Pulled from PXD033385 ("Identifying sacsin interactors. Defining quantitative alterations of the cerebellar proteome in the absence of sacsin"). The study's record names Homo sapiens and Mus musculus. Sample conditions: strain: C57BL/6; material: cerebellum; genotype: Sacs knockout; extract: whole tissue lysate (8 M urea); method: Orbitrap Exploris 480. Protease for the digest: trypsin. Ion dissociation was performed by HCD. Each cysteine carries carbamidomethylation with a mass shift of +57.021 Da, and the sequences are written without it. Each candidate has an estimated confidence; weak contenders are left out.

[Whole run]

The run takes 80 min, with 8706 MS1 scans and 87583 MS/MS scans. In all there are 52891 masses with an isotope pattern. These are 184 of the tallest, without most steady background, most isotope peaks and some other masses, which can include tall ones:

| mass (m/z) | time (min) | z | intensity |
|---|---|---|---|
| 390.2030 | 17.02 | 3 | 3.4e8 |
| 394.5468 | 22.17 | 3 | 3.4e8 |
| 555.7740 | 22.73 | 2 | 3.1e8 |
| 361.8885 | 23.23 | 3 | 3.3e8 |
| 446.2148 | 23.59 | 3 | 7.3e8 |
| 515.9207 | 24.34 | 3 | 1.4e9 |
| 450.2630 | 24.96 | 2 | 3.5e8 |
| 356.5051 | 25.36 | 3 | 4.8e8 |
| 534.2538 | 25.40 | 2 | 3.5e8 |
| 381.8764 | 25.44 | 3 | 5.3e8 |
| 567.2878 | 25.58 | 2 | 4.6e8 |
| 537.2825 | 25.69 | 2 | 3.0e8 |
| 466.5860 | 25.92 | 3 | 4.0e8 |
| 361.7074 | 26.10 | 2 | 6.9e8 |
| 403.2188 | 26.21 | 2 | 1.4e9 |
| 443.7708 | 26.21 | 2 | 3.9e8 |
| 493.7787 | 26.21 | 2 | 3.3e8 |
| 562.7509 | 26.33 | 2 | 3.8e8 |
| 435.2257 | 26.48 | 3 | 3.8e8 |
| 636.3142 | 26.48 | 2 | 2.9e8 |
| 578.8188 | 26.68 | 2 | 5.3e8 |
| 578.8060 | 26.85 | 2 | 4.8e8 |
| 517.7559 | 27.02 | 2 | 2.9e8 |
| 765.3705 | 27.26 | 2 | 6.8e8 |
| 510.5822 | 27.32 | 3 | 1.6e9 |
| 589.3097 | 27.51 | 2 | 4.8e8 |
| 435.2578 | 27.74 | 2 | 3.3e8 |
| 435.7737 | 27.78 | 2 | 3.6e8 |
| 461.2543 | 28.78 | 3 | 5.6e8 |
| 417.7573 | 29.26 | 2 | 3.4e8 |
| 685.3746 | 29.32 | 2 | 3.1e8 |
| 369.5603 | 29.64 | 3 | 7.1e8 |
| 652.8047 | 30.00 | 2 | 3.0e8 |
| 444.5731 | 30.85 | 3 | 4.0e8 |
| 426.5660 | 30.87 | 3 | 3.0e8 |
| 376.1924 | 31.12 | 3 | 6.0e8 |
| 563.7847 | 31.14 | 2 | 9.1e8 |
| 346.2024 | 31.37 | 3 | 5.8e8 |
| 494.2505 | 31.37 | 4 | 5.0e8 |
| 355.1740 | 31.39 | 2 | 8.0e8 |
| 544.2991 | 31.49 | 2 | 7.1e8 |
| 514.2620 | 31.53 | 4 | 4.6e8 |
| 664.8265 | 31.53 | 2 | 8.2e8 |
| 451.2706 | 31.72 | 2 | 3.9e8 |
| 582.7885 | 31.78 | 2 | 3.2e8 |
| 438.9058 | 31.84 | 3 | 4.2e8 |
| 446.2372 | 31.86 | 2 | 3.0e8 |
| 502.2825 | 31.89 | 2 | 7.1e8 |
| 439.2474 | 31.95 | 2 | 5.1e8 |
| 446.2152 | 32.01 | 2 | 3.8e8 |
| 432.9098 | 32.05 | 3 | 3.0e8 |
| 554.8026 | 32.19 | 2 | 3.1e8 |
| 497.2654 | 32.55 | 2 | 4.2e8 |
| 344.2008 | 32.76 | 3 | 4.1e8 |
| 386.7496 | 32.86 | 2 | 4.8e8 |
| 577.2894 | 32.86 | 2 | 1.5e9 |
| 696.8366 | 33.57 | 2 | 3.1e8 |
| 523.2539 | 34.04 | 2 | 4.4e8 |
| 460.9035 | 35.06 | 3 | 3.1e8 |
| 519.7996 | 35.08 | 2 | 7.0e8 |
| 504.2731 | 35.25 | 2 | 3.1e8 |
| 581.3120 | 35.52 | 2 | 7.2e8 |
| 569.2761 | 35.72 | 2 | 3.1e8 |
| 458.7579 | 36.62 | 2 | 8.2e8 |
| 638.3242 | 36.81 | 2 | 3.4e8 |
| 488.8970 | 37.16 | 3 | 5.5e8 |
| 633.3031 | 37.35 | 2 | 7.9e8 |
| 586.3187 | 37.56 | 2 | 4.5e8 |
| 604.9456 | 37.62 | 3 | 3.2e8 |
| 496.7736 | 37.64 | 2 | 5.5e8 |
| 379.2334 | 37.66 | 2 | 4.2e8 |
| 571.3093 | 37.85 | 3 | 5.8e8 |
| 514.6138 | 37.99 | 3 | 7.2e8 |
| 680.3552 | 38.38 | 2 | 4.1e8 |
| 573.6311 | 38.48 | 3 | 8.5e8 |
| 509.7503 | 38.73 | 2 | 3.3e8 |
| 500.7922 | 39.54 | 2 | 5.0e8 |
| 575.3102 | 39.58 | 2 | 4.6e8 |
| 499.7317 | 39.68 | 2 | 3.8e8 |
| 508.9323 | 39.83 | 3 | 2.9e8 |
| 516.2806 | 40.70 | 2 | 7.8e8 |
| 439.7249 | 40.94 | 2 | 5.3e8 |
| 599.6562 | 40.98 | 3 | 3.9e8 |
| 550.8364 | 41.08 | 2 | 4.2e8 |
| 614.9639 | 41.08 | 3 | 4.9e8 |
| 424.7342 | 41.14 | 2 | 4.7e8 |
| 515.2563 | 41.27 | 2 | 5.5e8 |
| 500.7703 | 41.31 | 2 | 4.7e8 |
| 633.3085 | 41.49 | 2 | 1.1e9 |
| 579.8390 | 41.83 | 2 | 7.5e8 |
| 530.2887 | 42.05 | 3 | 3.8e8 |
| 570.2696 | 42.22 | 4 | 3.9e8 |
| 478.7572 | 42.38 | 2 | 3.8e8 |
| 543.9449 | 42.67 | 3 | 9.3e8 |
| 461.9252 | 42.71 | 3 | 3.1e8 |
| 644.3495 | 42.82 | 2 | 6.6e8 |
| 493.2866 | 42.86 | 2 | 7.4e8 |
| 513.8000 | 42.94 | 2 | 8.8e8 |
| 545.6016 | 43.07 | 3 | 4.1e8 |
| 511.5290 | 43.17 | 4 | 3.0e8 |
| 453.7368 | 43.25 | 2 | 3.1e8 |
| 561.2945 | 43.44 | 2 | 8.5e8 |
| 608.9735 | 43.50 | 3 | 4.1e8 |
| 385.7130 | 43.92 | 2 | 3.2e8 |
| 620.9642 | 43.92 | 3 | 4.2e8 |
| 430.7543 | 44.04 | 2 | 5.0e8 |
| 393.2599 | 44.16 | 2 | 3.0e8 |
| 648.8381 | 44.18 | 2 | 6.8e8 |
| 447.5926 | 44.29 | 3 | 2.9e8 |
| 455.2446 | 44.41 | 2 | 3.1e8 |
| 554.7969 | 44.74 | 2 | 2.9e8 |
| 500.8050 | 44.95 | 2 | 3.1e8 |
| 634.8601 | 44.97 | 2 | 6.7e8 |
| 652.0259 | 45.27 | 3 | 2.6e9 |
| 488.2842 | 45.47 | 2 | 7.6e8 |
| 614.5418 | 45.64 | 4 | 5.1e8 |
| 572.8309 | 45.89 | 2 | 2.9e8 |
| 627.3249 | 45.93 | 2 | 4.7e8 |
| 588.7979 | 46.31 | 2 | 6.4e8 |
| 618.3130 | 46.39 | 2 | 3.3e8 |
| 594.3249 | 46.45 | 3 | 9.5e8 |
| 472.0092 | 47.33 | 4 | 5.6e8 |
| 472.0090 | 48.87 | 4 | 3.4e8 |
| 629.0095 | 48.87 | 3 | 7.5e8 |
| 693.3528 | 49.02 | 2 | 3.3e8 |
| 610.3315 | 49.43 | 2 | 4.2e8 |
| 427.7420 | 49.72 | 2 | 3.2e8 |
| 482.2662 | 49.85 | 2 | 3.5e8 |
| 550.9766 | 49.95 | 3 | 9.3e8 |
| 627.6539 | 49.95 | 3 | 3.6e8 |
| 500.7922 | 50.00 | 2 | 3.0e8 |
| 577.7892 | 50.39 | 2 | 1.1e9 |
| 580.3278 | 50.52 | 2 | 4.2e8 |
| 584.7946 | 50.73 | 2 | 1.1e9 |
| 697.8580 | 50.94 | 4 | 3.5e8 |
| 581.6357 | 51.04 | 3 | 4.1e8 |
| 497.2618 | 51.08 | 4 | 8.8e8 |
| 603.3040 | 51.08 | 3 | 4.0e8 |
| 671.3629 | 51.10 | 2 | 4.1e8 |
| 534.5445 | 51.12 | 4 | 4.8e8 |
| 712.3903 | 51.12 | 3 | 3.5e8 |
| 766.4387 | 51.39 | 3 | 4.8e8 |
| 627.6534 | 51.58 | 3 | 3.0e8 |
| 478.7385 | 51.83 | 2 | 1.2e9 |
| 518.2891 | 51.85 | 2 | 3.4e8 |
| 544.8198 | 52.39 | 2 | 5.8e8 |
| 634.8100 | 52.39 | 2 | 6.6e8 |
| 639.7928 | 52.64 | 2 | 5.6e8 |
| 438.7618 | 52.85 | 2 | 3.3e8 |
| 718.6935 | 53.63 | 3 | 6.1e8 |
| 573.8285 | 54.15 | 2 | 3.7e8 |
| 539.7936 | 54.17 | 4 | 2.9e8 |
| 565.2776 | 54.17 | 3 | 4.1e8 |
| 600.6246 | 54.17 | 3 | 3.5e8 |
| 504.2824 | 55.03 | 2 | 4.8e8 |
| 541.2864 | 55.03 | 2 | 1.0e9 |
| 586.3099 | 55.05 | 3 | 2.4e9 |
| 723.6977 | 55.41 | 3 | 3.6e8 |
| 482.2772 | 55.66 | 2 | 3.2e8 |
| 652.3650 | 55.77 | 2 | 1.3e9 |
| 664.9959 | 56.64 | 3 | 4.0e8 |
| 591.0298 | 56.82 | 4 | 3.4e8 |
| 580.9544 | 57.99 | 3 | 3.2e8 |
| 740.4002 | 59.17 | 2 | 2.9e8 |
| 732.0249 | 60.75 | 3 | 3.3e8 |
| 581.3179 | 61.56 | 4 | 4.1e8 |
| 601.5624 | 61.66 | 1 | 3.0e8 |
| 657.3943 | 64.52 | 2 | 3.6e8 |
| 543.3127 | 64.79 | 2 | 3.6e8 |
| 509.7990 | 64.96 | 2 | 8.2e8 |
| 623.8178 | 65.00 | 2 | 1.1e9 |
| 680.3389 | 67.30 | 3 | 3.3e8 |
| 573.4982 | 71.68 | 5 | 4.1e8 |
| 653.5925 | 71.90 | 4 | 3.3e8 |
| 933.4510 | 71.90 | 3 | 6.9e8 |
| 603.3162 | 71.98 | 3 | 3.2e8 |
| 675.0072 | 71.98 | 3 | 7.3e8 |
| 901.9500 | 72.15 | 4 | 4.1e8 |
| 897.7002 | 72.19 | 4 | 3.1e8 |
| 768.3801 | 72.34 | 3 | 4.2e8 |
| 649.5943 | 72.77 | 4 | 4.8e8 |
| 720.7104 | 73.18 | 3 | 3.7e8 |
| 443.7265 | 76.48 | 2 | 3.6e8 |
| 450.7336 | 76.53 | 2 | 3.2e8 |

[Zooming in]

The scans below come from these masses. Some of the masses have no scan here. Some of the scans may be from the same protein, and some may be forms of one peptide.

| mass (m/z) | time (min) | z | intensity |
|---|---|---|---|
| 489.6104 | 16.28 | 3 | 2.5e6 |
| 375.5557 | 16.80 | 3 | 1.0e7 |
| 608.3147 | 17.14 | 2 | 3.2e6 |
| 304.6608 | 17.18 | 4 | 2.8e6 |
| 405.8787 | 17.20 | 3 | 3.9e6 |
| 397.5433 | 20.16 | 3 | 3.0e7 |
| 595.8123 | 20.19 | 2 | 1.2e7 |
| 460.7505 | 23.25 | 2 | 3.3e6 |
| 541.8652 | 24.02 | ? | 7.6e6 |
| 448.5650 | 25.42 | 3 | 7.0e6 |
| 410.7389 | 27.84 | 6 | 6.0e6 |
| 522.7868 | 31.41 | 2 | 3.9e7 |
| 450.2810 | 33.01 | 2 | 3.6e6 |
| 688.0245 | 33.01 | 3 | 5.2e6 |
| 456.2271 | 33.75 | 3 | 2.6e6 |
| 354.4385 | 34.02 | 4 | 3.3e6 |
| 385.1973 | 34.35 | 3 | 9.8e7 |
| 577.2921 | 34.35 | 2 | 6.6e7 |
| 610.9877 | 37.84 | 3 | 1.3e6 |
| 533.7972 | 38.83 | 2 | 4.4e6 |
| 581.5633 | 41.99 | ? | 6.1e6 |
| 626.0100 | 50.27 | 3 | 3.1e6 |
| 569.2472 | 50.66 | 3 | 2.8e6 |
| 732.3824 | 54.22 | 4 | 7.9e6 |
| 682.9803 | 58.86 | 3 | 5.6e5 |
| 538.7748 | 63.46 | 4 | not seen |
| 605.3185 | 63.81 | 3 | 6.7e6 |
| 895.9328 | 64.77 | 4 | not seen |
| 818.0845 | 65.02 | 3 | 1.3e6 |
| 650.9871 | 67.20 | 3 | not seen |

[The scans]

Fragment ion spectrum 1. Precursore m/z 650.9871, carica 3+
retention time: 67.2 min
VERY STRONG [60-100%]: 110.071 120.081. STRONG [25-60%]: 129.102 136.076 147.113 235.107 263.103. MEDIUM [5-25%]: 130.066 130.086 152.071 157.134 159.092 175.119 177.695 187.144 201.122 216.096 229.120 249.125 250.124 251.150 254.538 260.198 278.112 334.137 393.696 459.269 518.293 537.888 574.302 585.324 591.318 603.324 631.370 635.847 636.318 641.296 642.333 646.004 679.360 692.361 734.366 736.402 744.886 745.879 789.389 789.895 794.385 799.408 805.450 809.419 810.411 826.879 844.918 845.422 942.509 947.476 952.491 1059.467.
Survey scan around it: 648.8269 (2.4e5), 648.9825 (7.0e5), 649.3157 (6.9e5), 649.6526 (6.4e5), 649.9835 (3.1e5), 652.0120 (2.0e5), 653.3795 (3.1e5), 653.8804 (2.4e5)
Possible peptides:
- DFAEMSSQLHLTPFTAR - 90%
Source protein: Apoptosis regulator Bcl-2 (Bcl2, P10417)
Annotated peaks: 110.071 is immonium H, 120.081 is immonium F, 175.119 is y1, 235.107 is a2, 263.103 is b2, 334.137 is b3, 574.302 is y5-NH3, 591.318 is y5, 635.847 is y11++, 679.360 is y12++, 692.361 is y6, 744.886 is y13++, 805.450 is y7, 809.419 is y14++, 844.918 is y15++, 845.422 is y15++ 13C, 942.509 is y8

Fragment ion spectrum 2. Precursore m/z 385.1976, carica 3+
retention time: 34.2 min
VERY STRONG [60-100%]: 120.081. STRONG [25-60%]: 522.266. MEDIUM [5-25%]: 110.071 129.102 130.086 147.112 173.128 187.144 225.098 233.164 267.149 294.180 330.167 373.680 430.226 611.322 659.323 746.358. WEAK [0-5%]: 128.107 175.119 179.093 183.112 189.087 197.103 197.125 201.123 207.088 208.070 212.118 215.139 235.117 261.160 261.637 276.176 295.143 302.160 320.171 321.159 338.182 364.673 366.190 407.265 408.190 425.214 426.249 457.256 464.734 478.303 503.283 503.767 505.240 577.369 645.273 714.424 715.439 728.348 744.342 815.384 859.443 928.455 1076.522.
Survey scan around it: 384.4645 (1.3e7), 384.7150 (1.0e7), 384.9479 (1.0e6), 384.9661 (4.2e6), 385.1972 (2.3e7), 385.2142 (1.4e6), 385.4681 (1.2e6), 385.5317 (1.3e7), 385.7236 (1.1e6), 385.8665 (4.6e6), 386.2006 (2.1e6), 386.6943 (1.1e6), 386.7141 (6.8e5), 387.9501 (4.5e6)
Possible peptides:
- FFLSHPSYR - 99%
Source protein: Dynamin-1 (Dnm1, P39053)
Annotated peaks: 110.071 is immonium H, 120.081 is immonium F, 173.128 is LS-CO internal, 175.119 is y1, 183.112 is LS-H2O internal, 197.103 is SH-CO internal, 201.123 is LS internal, 207.088 is SH-H2O internal, 225.098 is SH internal, 233.164 is FL-CO internal, 235.117 is HP internal, 261.160 is FL internal, 261.637 is y4++, 267.149 is a2, 295.143 is b2, 320.171 is y2-H2O, 321.159 is y2-NH3, 330.167 is y5++, 338.182 is y2, 364.673 is y6-H2O++, 373.680 is y6++, 408.190 is y3-NH3, 425.214 is y3, 430.226 is y7++, 505.240 is y4-NH3, 522.266 is y4, 659.323 is y5, 728.348 is y6-H2O, 746.358 is y6, 859.443 is y7

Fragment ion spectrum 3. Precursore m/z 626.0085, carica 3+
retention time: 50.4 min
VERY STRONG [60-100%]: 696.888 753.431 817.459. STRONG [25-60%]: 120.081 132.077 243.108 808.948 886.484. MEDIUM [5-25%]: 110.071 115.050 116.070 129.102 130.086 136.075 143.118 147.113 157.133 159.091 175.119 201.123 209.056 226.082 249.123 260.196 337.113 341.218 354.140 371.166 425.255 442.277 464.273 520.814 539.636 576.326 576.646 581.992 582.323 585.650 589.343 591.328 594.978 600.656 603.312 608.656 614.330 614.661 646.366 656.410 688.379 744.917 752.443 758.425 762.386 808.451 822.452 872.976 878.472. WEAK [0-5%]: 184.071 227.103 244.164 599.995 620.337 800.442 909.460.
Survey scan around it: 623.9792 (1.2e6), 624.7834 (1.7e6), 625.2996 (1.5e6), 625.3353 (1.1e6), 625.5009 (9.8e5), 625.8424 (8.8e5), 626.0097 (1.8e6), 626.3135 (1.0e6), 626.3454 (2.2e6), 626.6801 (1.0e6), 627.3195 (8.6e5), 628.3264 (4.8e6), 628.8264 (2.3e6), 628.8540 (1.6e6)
Possible peptides:
- NQQLTNHIRDTLPGLR - 99%
Source protein: Dynamin-1 (Dnm1, P39053)
Annotated peaks: 110.071 is immonium H, 175.119 is y1, 226.082 is b2-NH3, 243.108 is b2, 354.140 is b3-NH3, 371.166 is b3, 425.255 is y4-NH3, 442.277 is y4, 464.273 is y8++, 520.814 is y9++, 589.343 is y10++, 620.337 is precursor-NH3+++, 646.366 is y11++, 656.410 is y6, 688.379 is y12-NH3++, 696.888 is y12++, 744.917 is y13-NH3++, 753.431 is y13++, 808.451 is y14-H2O++, 808.948 is y14-NH3++, 817.459 is y14++, 872.976 is y15-NH3++

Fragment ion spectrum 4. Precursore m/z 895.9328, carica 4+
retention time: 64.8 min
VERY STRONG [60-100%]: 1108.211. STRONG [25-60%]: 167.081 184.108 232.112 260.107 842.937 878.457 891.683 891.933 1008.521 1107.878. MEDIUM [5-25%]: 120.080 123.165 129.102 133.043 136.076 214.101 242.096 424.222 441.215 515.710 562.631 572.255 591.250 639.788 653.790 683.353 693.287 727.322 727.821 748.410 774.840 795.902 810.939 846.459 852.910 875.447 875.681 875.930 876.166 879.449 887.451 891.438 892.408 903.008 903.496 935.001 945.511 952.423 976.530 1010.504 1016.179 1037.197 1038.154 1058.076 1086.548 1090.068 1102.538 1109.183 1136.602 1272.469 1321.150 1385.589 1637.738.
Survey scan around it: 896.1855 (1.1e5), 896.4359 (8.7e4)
Possible peptides:
- QMPDNRVQCCLYFIAPSGHGLKPLDIEFM(ox)K - 90%
Source protein: Septin-7 (Septin7, O55131)
Annotated peaks: 120.080 is immonium F, 129.102 is y1-H2O, 133.043 is immonium C(cam), 136.076 is immonium Y, 232.112 is a2, 242.096 is b2-H2O, 260.107 is b2, 424.222 is LYF internal, 441.215 is y3, 693.287 is b11-NH3++, 810.939 is y15-CH4SO++, 842.937 is y15++, 846.459 is y16-CH4SO++, 878.457 is y16++, 891.438 is precursor-H2O++++, 891.683 is precursor-NH3++++, 891.933 is precursor-NH3++++ 13C, 903.008 is y17-CH4SO++, 935.001 is y17++, 952.423 is b8-NH3, 1037.197 is y26+++, 1090.068 is y19++, 1107.878 is y28+++, 1108.211 is y28+++ 13C, 1136.602 is y9, 1385.589 is b11-NH3

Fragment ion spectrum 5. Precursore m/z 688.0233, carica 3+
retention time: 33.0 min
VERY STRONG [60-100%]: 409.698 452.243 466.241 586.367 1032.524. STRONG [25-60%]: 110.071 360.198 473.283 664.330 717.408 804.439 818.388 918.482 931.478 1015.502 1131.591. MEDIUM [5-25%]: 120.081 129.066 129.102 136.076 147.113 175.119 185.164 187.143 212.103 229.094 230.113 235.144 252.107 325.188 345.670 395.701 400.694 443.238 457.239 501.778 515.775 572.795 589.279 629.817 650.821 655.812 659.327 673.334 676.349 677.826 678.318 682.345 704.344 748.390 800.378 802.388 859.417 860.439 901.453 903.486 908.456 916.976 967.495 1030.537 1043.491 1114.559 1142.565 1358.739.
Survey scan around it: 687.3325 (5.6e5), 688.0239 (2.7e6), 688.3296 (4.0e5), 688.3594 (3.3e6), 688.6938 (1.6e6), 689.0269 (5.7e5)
Possible peptides:
- GATLSHHNIVNNSMLIGQR - 99%
Source protein: Medium-chain acyl-CoA ligase ACSF2, mitochondrial (Acsf2, Q8VCW8)
Annotated peaks: 110.071 is immonium H, 129.066 is b2, 175.119 is y1, 212.103 is b3-H2O, 229.094 is NN internal, 230.113 is b3, 252.107 is HN internal, 325.188 is b4-H2O, 360.198 is y3, 400.694 is b8-H2O++, 409.698 is b8++, 457.239 is b9-H2O++, 466.241 is b9++, 473.283 is y4, 515.775 is b10++, 572.795 is b11++, 586.367 is y5, 629.817 is b12++, 664.330 is b13-H2O++, 673.334 is b13++, 676.349 is a7, 682.345 is precursor-NH3+++, 704.344 is b7, 717.408 is y6, 748.390 is y13++, 800.378 is b8-H2O, 804.439 is y7, 818.388 is b8, 860.439 is y15++, 901.453 is y8-NH3, 908.456 is y16-NH3++, 916.976 is y16++, 918.482 is y8, 931.478 is b9, 967.495 is y17++, 1015.502 is y9-NH3, 1030.537 is b10, 1032.524 is y9, 1114.559 is y10-NH3, 1131.591 is y10

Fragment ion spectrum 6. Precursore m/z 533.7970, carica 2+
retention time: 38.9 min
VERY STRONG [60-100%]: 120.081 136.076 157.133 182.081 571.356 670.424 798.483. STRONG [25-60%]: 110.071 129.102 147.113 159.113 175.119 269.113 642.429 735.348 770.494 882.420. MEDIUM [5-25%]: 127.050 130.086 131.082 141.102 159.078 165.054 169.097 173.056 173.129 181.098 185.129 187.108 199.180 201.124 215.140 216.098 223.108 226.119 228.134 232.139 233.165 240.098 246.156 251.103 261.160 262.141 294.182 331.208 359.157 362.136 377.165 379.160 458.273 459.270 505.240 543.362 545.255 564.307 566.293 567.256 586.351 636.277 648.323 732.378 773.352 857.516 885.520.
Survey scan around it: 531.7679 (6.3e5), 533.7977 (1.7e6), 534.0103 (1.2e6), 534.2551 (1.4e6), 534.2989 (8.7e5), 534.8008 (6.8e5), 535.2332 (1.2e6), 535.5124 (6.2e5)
Possible peptides:
- RLTSLVQSY - 99%
Source protein: Regulator of G-protein signaling 7 (Rgs7, O54829)
Annotated peaks: 136.076 is immonium Y, 182.081 is y1, 251.103 is y2-H2O, 269.113 is y2, 379.160 is y3-H2O, 458.273 is b4, 543.362 is a5, 571.356 is b5, 642.429 is a6, 670.424 is b6, 798.483 is b7, 857.516 is a8, 885.520 is b8
Likely co-fragmented peptide: SVDKDPM(ox)LLSGTHVMEGSGR (4+), giving 175.119 is y1, 187.108 is b2, 232.139 is y2, 505.240 is y5, 545.255 is b5, 636.277 is y6, 735.348 is y7

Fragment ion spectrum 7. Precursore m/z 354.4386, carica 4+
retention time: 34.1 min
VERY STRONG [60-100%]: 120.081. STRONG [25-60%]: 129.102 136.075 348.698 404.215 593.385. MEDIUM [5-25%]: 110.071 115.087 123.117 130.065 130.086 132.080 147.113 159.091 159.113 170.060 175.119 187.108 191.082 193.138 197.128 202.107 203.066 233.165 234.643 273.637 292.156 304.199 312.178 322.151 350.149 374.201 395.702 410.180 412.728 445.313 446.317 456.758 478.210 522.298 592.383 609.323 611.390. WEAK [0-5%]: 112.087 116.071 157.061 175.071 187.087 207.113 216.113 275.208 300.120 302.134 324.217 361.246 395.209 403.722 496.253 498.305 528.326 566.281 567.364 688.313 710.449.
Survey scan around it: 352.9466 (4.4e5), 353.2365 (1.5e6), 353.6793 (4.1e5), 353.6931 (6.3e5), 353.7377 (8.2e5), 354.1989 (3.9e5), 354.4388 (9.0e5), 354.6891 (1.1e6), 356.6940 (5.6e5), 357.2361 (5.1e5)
Possible peptides:
- YWQIQLDRHR - 99%
Source protein: Regulator of G-protein signaling 7 (Rgs7, O54829)
Annotated peaks: 110.071 is immonium H, 112.087 is immonium R-NH3, 136.075 is immonium Y, 159.091 is immonium W, 175.119 is y1, 234.643 is y3++, 292.156 is y4++, 312.178 is y2, 322.151 is a2, 348.698 is y5++, 350.149 is b2, 403.722 is y6-H2O++, 404.215 is y6-NH3++, 412.728 is y6++, 478.210 is b3, 566.281 is y4-NH3

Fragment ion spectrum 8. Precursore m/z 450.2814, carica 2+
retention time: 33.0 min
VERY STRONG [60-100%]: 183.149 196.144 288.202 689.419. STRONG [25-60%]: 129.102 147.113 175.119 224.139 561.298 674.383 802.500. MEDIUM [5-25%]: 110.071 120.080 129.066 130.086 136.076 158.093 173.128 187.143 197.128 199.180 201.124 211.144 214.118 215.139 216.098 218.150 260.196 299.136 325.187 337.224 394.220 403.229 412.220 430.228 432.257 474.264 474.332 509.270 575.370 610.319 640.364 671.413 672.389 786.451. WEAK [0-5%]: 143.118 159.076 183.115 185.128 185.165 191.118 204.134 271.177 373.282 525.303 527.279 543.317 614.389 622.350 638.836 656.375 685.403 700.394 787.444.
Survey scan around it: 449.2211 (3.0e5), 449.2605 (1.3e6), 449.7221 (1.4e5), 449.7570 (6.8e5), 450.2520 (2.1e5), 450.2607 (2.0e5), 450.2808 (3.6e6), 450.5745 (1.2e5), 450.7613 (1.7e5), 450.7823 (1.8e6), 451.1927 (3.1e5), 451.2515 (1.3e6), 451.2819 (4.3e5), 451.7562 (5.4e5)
Possible peptides:
- PINTTLLK - 99%
Source protein: Protein NDRG3 (Ndrg3, Q9QYF9)
Annotated peaks: 129.102 is y1-H2O, 130.086 is y1-NH3, 147.113 is y1, 183.149 is a2, 211.144 is b2, 260.196 is y2, 325.187 is b3, 373.282 is y3, 430.228 is INTT internal, 474.332 is y4, 509.270 is b5-H2O, 527.279 is b5, 575.370 is y5, 622.350 is b6-H2O, 640.364 is b6, 671.413 is y6-H2O, 672.389 is y6-NH3, 689.419 is y6, 802.500 is y7

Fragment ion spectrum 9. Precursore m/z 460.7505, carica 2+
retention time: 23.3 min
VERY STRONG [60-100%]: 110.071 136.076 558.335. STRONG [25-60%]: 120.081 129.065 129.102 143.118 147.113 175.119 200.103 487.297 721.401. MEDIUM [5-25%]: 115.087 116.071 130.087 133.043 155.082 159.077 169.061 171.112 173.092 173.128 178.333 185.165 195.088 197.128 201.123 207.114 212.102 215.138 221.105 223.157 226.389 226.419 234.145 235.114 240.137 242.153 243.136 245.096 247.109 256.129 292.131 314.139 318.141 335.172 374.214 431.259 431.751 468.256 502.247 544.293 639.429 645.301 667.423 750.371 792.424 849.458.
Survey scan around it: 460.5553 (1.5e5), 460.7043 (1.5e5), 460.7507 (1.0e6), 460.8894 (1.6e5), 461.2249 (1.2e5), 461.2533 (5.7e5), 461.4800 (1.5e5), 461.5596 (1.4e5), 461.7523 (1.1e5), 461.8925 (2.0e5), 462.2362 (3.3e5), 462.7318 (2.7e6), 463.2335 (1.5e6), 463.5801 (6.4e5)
Possible peptides:
- AGAYAIQAR - 99%
Source protein: Uncharacterized protein (1810009N02Rik, Q9D927)
Annotated peaks: 129.065 is b2, 136.076 is immonium Y, 175.119 is y1, 200.103 is b3, 292.131 is GAY internal, 374.214 is y3, 487.297 is y4, 558.335 is y5, 721.401 is y6, 792.424 is y7, 849.458 is y8

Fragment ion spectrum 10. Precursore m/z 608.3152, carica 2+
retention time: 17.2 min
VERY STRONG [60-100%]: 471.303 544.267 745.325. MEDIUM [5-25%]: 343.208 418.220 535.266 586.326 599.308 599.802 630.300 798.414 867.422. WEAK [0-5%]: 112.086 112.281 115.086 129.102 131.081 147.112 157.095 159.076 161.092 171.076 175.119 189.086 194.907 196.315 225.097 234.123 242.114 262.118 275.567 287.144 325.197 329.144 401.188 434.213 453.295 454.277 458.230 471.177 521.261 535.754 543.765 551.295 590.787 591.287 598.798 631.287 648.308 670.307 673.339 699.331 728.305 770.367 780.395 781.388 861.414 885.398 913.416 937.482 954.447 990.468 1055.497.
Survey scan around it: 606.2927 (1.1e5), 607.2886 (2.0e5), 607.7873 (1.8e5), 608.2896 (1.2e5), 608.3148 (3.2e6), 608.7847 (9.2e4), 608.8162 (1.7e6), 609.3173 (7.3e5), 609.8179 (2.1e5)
Possible peptides:
- NFRPDDPARK - 99%
Source protein: Dynamin-1 (Dnm1, P39053)
Annotated peaks: 112.086 is immonium R-NH3, 129.102 is y1-H2O, 147.112 is y1, 234.123 is a2, 262.118 is b2, 325.197 is PAR internal, 401.188 is b3-NH3, 418.220 is b3, 453.295 is y4-H2O, 454.277 is y4-NH3, 471.303 is y4, 535.266 is b9++, 551.295 is y9++, 586.326 is y5, 599.308 is precursor-H2O++, 599.802 is precursor-NH3++, 630.300 is b5, 728.305 is b6-NH3, 745.325 is b6, 780.395 is y7-H2O, 781.388 is y7-NH3, 798.414 is y7, 913.416 is b8, 937.482 is y8-NH3

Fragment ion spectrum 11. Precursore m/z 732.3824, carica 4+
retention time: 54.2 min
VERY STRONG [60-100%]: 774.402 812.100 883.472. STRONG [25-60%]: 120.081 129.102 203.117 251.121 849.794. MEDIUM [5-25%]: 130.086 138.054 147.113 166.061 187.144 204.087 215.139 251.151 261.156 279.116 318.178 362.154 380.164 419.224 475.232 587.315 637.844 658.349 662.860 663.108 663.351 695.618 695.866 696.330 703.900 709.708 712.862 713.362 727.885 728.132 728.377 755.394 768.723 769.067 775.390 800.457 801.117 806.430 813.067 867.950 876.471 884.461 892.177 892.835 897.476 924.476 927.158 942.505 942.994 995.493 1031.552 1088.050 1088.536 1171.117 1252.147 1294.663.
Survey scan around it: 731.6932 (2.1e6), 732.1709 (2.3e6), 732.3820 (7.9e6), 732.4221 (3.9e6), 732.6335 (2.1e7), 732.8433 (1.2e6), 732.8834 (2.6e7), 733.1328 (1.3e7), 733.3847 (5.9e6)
Possible peptides:
- FMTLLGHSRPIWYVGRDPAAAPATGNK - 99%
Source protein: 2-oxoglutarate dehydrogenase-like, mitochondrial (Ogdhl, E9Q7L0)
Annotated peaks: 120.081 is immonium F, 129.102 is y1-H2O, 130.086 is y1-NH3, 147.113 is y1, 187.144 is TL-CO internal, 215.139 is TL internal, 251.121 is a2, 261.156 is y2, 279.116 is b2, 318.178 is y3, 362.154 is b3-H2O, 380.164 is b3, 419.224 is y4, 475.232 is b4-H2O, 587.315 is y6, 658.349 is y7, 662.860 is y14++, 663.351 is b6, 695.618 is y26++++, 695.866 is y26++++ 13C, 709.708 is b18+++, 727.885 is precursor-H2O++++, 728.132 is precursor-NH3++++, 728.377 is precursor-NH3++++ 13C, 755.394 is y21+++, 774.402 is y22+++, 812.100 is y23+++, 849.794 is y24+++, 883.472 is y25+++, 897.476 is y10, 927.158 is y26+++, 942.505 is y18++, 995.493 is y11-NH3

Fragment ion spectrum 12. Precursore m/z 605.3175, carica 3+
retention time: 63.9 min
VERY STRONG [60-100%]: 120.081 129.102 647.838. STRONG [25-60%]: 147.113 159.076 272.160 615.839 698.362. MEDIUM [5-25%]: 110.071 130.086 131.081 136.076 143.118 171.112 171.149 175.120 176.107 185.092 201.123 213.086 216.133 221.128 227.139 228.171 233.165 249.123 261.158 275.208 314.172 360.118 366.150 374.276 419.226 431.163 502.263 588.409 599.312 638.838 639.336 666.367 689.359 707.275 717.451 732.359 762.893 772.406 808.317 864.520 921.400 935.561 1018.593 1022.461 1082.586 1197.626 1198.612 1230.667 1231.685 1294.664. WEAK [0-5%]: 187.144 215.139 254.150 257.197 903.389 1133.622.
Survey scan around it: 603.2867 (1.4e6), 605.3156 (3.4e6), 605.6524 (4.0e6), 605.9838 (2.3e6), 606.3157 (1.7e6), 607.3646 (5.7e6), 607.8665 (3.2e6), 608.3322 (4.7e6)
Possible peptides:
- TGLFTPDM(ox)AFETIVKK - 99%
Source protein: Dynamin-1 (Dnm1, P39053)
Annotated peaks: 120.081 is immonium F, 129.102 is y1-H2O, 130.086 is y1-NH3, 131.081 is a2, 143.118 is GL-CO internal, 147.113 is y1, 159.076 is b2, 171.112 is GL internal, 185.092 is PD-CO internal, 187.144 is TI-CO internal, 213.086 is PD internal, 215.139 is TI internal, 221.128 is FT-CO internal, 228.171 is VK internal, 233.165 is LF-CO internal, 249.123 is FT internal, 254.150 is b3-H2O, 257.197 is y2-H2O, 261.158 is LF internal, 272.160 is b3, 275.208 is y2, 366.150 is M(ox)AF internal, 374.276 is y3, 419.226 is b4, 502.263 is b5-H2O, 588.409 is y5, 599.312 is y10++, 615.839 is y11-CH4SO++, 638.838 is y11-H2O++, 639.336 is y11-H2O++ 13C, 647.838 is y11++, 666.367 is y12-CH4SO++, 689.359 is y12-H2O++, 698.362 is y12++, 717.451 is y6, 732.359 is b7, 762.893 is y13-H2O++, 864.520 is y7, 935.561 is y8, 1018.593 is y9-CH4SO, 1082.586 is y9, 1133.622 is y10-CH4SO, 1197.626 is y10, 1230.667 is y11-CH4SO, 1294.664 is y11

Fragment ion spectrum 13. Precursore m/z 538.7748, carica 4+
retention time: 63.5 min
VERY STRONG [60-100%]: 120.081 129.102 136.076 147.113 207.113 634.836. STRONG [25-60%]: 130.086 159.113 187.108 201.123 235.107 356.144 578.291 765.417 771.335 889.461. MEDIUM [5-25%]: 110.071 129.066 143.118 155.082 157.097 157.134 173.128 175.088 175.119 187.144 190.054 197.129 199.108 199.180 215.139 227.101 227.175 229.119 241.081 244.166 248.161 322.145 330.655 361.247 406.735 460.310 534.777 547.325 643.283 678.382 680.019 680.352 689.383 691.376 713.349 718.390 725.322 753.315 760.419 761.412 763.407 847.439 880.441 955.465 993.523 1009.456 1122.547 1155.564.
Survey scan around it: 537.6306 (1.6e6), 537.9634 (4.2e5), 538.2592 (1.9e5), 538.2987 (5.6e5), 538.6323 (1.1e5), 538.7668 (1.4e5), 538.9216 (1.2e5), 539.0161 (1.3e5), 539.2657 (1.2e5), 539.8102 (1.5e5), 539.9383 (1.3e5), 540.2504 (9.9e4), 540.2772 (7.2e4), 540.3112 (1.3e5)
Possible peptides:
- NNREEQIISLFRDNFEK - 99%
Source protein: Endoribonuclease LACTB2 (Lactb2, Q99KR3)
Annotated peaks: 120.081 is immonium F, 129.102 is y1-H2O, 130.086 is y1-NH3, 147.113 is y1, 322.145 is b5++, 534.777 is y8++, 578.291 is y9++, 634.836 is y10++, 643.283 is b5, 680.019 is y16+++, 680.352 is y16+++ 13C, 691.376 is y11++, 753.315 is b6-H2O, 771.335 is b6, 955.465 is y7, 1155.564 is y9
Likely co-fragmented peptide: SFYPEEVSSMVLTK (3+), giving 235.107 is b2, 248.161 is y2, 361.247 is y3, 460.310 is y4, 678.382 is y6, 765.417 is y7, 993.523 is y9

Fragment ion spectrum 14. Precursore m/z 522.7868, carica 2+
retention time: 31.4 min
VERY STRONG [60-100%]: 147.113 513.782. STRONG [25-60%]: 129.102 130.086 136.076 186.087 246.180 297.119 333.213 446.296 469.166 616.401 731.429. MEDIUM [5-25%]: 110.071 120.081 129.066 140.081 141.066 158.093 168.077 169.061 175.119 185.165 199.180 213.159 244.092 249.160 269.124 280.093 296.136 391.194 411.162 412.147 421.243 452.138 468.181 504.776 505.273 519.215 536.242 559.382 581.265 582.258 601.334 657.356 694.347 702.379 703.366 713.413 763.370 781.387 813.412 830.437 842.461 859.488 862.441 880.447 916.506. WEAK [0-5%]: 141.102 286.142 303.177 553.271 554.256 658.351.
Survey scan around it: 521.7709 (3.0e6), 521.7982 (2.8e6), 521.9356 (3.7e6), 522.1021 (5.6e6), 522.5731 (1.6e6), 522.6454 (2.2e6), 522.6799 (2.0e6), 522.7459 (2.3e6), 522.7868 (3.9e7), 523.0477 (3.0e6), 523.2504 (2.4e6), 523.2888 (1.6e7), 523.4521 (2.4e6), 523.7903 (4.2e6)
Possible peptides:
- QGQDGLLSVK - 99%
Source protein: Endoplasmic reticulum resident protein 29 (Erp29, P57759)
Annotated peaks: 129.102 is y1-H2O, 130.086 is y1-NH3, 147.113 is y1, 158.093 is a2, 168.077 is b2-H2O, 169.061 is b2-NH3, 186.087 is b2, 244.092 is QD internal, 246.180 is y2, 286.142 is DGL internal, 296.136 is b3-H2O, 297.119 is b3-NH3, 333.213 is y3, 411.162 is b4-H2O, 412.147 is b4-NH3, 421.243 is y8-H2O++, 446.296 is y4, 468.181 is b5-H2O, 469.166 is b5-NH3, 513.782 is precursor-H2O++, 559.382 is y5, 581.265 is b6-H2O, 616.401 is y6, 694.347 is b7-H2O, 713.413 is y7-H2O, 731.429 is y7, 781.387 is b8-H2O, 842.461 is y8-NH3, 859.488 is y8, 880.447 is b9-H2O, 916.506 is y9

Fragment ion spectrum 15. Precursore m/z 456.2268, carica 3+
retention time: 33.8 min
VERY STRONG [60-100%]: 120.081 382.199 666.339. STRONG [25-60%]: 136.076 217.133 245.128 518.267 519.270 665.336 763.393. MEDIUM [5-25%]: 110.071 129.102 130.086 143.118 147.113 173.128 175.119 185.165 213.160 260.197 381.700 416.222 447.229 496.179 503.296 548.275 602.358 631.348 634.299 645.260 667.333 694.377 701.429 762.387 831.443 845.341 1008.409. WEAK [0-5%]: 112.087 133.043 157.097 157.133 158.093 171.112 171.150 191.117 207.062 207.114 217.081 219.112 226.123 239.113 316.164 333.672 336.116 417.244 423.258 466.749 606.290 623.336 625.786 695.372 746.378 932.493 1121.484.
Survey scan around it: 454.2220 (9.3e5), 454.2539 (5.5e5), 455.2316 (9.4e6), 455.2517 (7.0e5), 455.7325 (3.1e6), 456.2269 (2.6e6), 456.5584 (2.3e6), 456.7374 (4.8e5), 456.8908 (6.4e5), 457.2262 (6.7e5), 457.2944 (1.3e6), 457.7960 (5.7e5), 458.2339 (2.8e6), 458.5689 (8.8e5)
Possible peptides:
- VGDYTHAAEYLK - 99%
Source protein: mRNA cap guanine-N(7) methyltransferase (Rnmt, Q9D0L8)
Annotated peaks: 110.071 is immonium H, 129.102 is a2, 130.086 is y1-NH3, 136.076 is immonium Y, 147.113 is y1, 157.097 is b2, 260.197 is y2, 416.222 is y7++, 423.258 is y3, 466.749 is y8++, 548.275 is y9++, 623.336 is y5, 625.786 is y11-NH3++, 634.299 is y11++, 694.377 is y6, 831.443 is y7, 932.493 is y8
Likely co-fragmented peptide: FPFAANSR (2+), giving 175.119 is y1, 245.128 is b2, 447.229 is y4, 518.267 is y5, 665.336 is y6, 762.387 is y7

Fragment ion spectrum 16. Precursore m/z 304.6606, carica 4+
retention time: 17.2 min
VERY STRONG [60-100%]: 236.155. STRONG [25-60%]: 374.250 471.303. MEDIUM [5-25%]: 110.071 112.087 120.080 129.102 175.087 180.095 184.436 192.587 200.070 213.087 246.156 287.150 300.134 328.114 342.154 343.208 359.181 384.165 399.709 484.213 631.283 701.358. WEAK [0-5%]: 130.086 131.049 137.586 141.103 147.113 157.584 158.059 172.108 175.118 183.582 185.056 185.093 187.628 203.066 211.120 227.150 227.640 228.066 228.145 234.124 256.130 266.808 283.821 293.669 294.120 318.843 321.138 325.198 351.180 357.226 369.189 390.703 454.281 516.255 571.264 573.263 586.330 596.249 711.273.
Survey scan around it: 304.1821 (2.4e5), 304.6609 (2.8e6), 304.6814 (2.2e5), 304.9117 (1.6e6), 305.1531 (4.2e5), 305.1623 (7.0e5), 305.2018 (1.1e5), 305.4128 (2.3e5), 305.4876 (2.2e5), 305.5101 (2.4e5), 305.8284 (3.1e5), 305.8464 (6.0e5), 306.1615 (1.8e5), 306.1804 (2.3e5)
The same neutral mass as scan 10, at another charge and at about the same time. Recurring here: scan 10's y1, y4 and y5.
Possible peptides:
- NFRPDDPARK - 99%
Source protein: Dynamin-1 (Dnm1, P39053)
Annotated peaks: 112.087 is immonium R-NH3, 120.080 is immonium F, 129.102 is y1-H2O, 130.086 is y1-NH3, 147.113 is y1, 185.093 is PD-CO internal, 187.628 is y3++, 213.087 is PD internal, 227.640 is y4-NH3++, 228.145 is AR internal, 234.124 is a2, 236.155 is y4++, 266.808 is y7+++, 293.669 is y5++, 318.843 is y8+++, 325.198 is PAR internal, 328.114 is PDD internal, 351.180 is y6++, 357.226 is y3-NH3, 369.189 is RPD internal, 374.250 is y3, 390.703 is y7-H2O++, 399.709 is y7++, 454.281 is y4-NH3, 471.303 is y4, 484.213 is RPDD internal, 516.255 is FRPD internal, 586.330 is y5, 701.358 is y6

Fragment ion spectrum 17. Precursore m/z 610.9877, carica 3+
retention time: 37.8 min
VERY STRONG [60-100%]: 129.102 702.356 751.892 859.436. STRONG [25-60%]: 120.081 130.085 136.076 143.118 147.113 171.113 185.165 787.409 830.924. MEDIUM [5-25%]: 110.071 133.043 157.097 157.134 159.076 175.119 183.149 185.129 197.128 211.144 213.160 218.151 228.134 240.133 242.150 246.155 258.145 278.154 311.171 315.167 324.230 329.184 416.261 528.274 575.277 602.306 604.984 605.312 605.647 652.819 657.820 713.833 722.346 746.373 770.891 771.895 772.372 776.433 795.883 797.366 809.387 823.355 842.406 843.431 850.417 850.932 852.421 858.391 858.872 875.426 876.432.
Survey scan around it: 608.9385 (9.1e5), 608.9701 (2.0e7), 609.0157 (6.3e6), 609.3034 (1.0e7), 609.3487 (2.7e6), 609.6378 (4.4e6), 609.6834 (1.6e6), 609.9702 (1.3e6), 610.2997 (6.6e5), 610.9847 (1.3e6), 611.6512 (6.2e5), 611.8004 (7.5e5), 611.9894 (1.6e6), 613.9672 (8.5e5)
Possible peptides:
- LGSAVVTRGDECGLALGR - 99%
Source protein: Delta-1-pyrroline-5-carboxylate synthase (Aldh18a1, Q9Z110)
Annotated peaks: 133.043 is immonium C(cam), 143.118 is a2, 157.134 is LA-CO internal, 159.076 is SA internal, 171.113 is b2, 175.119 is y1, 185.129 is LA internal, 240.133 is b3-H2O, 242.150 is GLA internal, 258.145 is b3, 311.171 is b4-H2O, 315.167 is GSAV internal, 329.184 is b4, 416.261 is y4, 604.984 is precursor-H2O+++, 605.312 is precursor-NH3+++, 605.647 is precursor-NH3+++ 13C, 652.819 is y12++, 702.356 is y13++, 751.892 is y14++, 787.409 is y15++, 830.924 is y16++, 859.436 is y17++

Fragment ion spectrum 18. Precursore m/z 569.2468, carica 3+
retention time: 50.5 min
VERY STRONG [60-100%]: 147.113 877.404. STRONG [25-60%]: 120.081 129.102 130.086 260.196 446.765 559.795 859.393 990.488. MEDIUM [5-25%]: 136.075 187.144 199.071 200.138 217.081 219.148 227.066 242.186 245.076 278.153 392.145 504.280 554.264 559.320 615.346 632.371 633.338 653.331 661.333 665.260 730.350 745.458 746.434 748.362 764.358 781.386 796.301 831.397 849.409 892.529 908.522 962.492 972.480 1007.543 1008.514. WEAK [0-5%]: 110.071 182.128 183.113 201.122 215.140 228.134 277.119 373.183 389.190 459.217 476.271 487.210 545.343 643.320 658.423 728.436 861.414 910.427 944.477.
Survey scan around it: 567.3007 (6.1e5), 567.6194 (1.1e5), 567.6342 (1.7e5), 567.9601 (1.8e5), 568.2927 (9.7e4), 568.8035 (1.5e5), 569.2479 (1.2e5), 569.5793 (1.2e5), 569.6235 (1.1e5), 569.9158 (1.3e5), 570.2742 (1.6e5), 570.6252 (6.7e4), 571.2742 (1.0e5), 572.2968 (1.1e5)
Possible peptides:
- KMEM(ox)EMEQVFEMK - 70%
- KM(ox)EMEMEQVFEMK - 25%
These differ only in where the modification sits.
Source protein: Septin-7 (Septin7, O55131)
Annotated peaks (best match): 120.081 is immonium F, 129.102 is y1-H2O, 130.086 is y1-NH3, 147.113 is y1, 278.153 is y2, 389.190 is b3, 554.264 is y4, 653.331 is y5, 665.260 is b5, 764.358 is y6-NH3, 781.386 is y6, 796.301 is b6, 910.427 is y7

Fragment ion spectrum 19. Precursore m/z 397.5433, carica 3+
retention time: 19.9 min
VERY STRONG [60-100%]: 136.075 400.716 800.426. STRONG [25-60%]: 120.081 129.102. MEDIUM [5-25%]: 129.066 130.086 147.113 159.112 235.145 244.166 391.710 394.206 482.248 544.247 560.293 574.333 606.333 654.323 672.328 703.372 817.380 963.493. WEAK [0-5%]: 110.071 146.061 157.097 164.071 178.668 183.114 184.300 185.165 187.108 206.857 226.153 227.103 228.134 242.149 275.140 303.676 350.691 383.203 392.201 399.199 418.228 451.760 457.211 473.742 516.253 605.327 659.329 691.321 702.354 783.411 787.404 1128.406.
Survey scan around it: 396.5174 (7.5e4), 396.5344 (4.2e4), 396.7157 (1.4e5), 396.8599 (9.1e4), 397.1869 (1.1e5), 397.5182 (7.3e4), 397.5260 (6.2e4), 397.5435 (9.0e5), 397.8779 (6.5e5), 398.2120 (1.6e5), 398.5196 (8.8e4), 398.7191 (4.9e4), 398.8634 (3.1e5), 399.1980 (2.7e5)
Possible peptides:
- AGVYPERVGDK - 99%
Source protein: Dynamin-1 (Dnm1, P39053)
Annotated peaks: 129.066 is b2, 129.102 is y1-H2O, 130.086 is y1-NH3, 136.075 is immonium Y, 147.113 is y1, 157.097 is GV internal, 227.103 is PE internal, 228.134 is b3, 383.203 is PER internal, 391.710 is y7-H2O++, 392.201 is y7-NH3++, 400.716 is y7++, 418.228 is y4, 482.248 is y8++, 560.293 is y10++, 574.333 is y5, 654.323 is PERVGD internal, 703.372 is y6, 800.426 is y7, 963.493 is y8

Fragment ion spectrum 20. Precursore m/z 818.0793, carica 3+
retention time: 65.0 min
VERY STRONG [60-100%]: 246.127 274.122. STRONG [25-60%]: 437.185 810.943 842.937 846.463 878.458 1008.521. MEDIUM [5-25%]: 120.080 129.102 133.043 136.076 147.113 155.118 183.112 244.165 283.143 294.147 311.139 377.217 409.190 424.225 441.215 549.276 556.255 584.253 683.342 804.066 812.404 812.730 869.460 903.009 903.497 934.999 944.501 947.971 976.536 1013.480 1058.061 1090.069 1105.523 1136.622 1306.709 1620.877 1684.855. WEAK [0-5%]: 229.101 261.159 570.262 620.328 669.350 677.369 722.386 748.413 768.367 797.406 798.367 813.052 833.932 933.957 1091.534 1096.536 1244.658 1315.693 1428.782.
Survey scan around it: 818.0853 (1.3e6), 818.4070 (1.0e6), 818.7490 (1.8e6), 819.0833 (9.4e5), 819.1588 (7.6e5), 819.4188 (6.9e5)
Relative to scan 4, the neutral mass is about 1128.49 Da lighter. Shared peaks include scan 4's y3, y15++, y16++, y17++ and y19++.
Possible peptides:
- CLYFIAPSGHGLKPLDIEFM(ox)K - 99%
Source protein: Septin-7 (Septin7, O55131)
Annotated peaks: 120.080 is immonium F, 129.102 is y1-H2O, 133.043 is a1, 136.076 is immonium Y, 147.113 is y1, 246.127 is a2, 261.159 is FI internal, 274.122 is b2, 283.143 is YF-CO internal, 294.147 is y2, 311.139 is YF internal, 377.217 is y3-CH4SO, 409.190 is a3, 424.225 is LYF internal, 437.185 is b3, 441.215 is y3, 549.276 is PSGHGL internal, 556.255 is a4, 570.262 is y4, 584.253 is b4, 683.342 is y5, 722.386 is y12++, 768.367 is b6, 798.367 is y6, 810.943 is y15-CH4SO++, 812.404 is precursor-NH3+++, 833.932 is y15-H2O++, 842.937 is y15++, 846.463 is y16-CH4SO++, 869.460 is y16-H2O++, 878.458 is y16++, 934.999 is y17++, 1058.061 is y19-CH4SO++, 1090.069 is y19++, 1306.709 is y11, 1620.877 is y15-CH4SO, 1684.855 is y15

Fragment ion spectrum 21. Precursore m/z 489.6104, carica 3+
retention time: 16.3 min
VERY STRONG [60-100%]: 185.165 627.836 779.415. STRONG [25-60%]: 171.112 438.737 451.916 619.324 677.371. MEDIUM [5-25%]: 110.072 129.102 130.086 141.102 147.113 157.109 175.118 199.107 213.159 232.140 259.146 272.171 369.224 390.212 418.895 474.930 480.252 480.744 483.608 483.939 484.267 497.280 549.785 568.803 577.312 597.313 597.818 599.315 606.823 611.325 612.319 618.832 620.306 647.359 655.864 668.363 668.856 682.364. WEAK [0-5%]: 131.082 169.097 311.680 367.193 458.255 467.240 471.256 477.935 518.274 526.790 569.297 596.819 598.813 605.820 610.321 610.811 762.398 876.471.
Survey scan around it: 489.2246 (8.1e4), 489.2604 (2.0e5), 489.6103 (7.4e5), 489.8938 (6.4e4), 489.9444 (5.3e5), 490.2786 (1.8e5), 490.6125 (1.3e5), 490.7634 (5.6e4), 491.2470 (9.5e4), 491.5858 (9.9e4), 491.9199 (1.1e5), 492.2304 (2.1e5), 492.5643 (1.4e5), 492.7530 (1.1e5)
Possible peptides:
- IVTTHIREREGR - 99%
Source protein: Dynamin-1 (Dnm1, P39053)
Annotated peaks: 110.072 is immonium H, 157.109 is y1-H2O, 175.118 is y1, 185.165 is a2, 213.159 is b2, 232.140 is y2, 259.146 is y4++, 418.895 is y10+++, 451.916 is y11+++, 458.255 is y7++, 483.608 is precursor-H2O+++, 483.939 is precursor-NH3+++, 518.274 is y8-NH3++, 526.790 is y8++, 568.803 is y9-NH3++, 577.312 is y9++, 618.832 is y10-H2O++, 619.324 is y10-NH3++, 627.836 is y10++, 668.363 is y11-H2O++, 668.856 is y11-NH3++, 677.371 is y11++

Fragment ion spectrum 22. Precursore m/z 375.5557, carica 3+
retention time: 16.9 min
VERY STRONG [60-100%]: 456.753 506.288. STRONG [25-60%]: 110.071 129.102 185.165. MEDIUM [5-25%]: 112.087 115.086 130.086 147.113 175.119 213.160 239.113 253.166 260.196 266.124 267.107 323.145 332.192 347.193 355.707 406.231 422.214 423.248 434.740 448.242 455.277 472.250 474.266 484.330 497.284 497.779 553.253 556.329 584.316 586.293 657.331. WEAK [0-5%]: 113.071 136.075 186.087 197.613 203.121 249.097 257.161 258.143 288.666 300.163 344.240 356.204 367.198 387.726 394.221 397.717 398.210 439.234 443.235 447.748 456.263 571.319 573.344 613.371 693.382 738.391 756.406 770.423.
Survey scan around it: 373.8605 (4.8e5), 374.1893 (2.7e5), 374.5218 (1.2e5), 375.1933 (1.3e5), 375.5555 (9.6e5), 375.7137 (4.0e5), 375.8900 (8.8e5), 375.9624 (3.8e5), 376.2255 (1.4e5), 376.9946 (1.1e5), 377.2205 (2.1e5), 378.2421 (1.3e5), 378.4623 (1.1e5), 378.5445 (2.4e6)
Compared with scan 21, the neutral mass is about 342.16 Da lighter. Shared peaks include scan 21's b2 and y1. Shifted by that mass, divided by the ion's charge: that scan's y8++ to 355.707 (y5++ here), y9++ to 406.231 (y6++ here), y10++ to 456.753 (y7++ here), y11++ to 506.288 (y8++ here).
Possible peptides:
- IVTTHIRER - 99%
Source protein: Dynamin-1 (Dnm1, P39053)
Annotated peaks: 110.071 is immonium H, 112.087 is immonium R-NH3, 175.119 is y1, 185.165 is a2, 213.160 is b2, 239.113 is TH internal, 347.193 is y5-NH3++, 355.707 is y5++, 397.717 is y6-NH3++, 406.231 is y6++, 439.234 is VTTH internal, 443.235 is y3-NH3, 447.748 is y7-H2O++, 448.242 is y7-NH3++, 456.753 is y7++, 497.284 is y8-H2O++, 497.779 is y8-NH3++, 506.288 is y8++, 573.344 is y4, 693.382 is y5-NH3

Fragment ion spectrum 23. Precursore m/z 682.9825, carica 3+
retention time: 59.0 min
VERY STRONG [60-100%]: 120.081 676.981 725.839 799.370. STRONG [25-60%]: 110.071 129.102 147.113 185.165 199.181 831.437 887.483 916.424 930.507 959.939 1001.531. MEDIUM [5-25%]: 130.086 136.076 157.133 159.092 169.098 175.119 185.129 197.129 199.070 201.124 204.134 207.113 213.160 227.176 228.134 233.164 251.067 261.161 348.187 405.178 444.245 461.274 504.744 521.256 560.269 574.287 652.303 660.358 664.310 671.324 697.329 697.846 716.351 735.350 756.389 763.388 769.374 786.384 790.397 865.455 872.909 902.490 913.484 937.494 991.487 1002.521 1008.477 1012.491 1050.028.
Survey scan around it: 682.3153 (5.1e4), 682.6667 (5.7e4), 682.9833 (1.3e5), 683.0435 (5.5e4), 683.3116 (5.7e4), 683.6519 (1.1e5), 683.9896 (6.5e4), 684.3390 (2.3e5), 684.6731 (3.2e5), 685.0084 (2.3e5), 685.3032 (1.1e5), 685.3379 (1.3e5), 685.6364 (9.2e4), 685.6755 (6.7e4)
Possible peptides:
- QSSFFGMDRPSQLRDEF - 99%
Source protein: GDP-fucose protein O-fucosyltransferase 1 (Pofut1, Q91ZW2)
Annotated peaks: 120.081 is immonium F, 199.070 is b2-NH3, 676.981 is precursor-H2O+++, 697.329 is y11++, 725.839 is y12++, 799.370 is y13++, 872.909 is y14++, 916.424 is y15++, 959.939 is y16++, 991.487 is y8

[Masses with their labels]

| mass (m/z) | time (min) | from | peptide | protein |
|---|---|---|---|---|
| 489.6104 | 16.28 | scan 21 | IVTTHIREREGR | Dnm1 |
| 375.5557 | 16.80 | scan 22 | IVTTHIRER | Dnm1 |
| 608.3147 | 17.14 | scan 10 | NFRPDDPARK | Dnm1 |
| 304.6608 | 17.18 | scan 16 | NFRPDDPARK | Dnm1 |
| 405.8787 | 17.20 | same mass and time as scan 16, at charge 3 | NFRPDDPARK | Dnm1 |
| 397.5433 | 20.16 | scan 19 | AGVYPERVGDK | Dnm1 |
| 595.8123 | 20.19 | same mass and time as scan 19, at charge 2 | AGVYPERVGDK | Dnm1 |
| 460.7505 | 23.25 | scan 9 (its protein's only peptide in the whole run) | AGAYAIQAR | Uncharacterized protein (Q9D927) (rests on one peptide) |
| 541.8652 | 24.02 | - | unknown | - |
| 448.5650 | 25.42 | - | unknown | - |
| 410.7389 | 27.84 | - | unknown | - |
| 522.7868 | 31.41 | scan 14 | QGQDGLLSVK | Erp29 |
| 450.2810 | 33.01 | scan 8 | PINTTLLK | Ndrg3 |
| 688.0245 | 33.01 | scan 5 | GATLSHHNIVNNSMLIGQR | Acsf2 |
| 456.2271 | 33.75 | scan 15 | VGDYTHAAEYLK | Rnmt |
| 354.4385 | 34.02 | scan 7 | YWQIQLDRHR | Rgs7 |
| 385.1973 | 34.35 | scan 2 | FFLSHPSYR | Dnm1 |
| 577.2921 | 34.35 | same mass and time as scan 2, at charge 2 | FFLSHPSYR | Dnm1 |
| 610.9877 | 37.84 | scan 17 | LGSAVVTRGDECGLALGR | Aldh18a1 |
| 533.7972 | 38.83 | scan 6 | RLTSLVQSY | Rgs7 |
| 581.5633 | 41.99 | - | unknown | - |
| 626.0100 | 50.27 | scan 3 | NQQLTNHIRDTLPGLR | Dnm1 |
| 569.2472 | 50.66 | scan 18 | KMEM(ox)EMEQVFEMK (site uncertain) | Septin7 |
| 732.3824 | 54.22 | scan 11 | FMTLLGHSRPIWYVGRDPAAAPATGNK | Ogdhl |
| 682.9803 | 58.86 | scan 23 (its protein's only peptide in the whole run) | QSSFFGMDRPSQLRDEF | Pofut1 (rests on one peptide) |
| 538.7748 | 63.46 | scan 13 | NNREEQIISLFRDNFEK | Lactb2 |
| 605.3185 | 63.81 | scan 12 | TGLFTPDM(ox)AFETIVKK | Dnm1 |
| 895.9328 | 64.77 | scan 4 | QMPDNRVQCCLYFIAPSGHGLKPLDIEFM(ox)K | Septin7 |
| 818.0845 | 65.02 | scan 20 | CLYFIAPSGHGLKPLDIEFM(ox)K | Septin7 |
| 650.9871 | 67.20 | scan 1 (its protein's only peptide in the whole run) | DFAEMSSQLHLTPFTAR | Bcl2 (rests on one peptide) |

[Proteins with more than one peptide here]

- Scans 2, 3, 10, 12, 16, 19, 21 and 22: 7 peptides of Dynamin-1 (Dnm1, P39053). These scans cover residues 258-266, 282-297, 316-325, 400-415, 459-470 and 623-633 of its 867 residues.
- Scans 4, 18 and 20: 3 peptides of Septin-7 (Septin7, O55131). These scans cover residues 151-180 and 351-363 of its 436 residues.
- Scans 6 and 7: 2 peptides of Regulator of G-protein signaling 7 (Rgs7, O54829). These scans cover residues 264-273 and 461-469 of its 469 residues.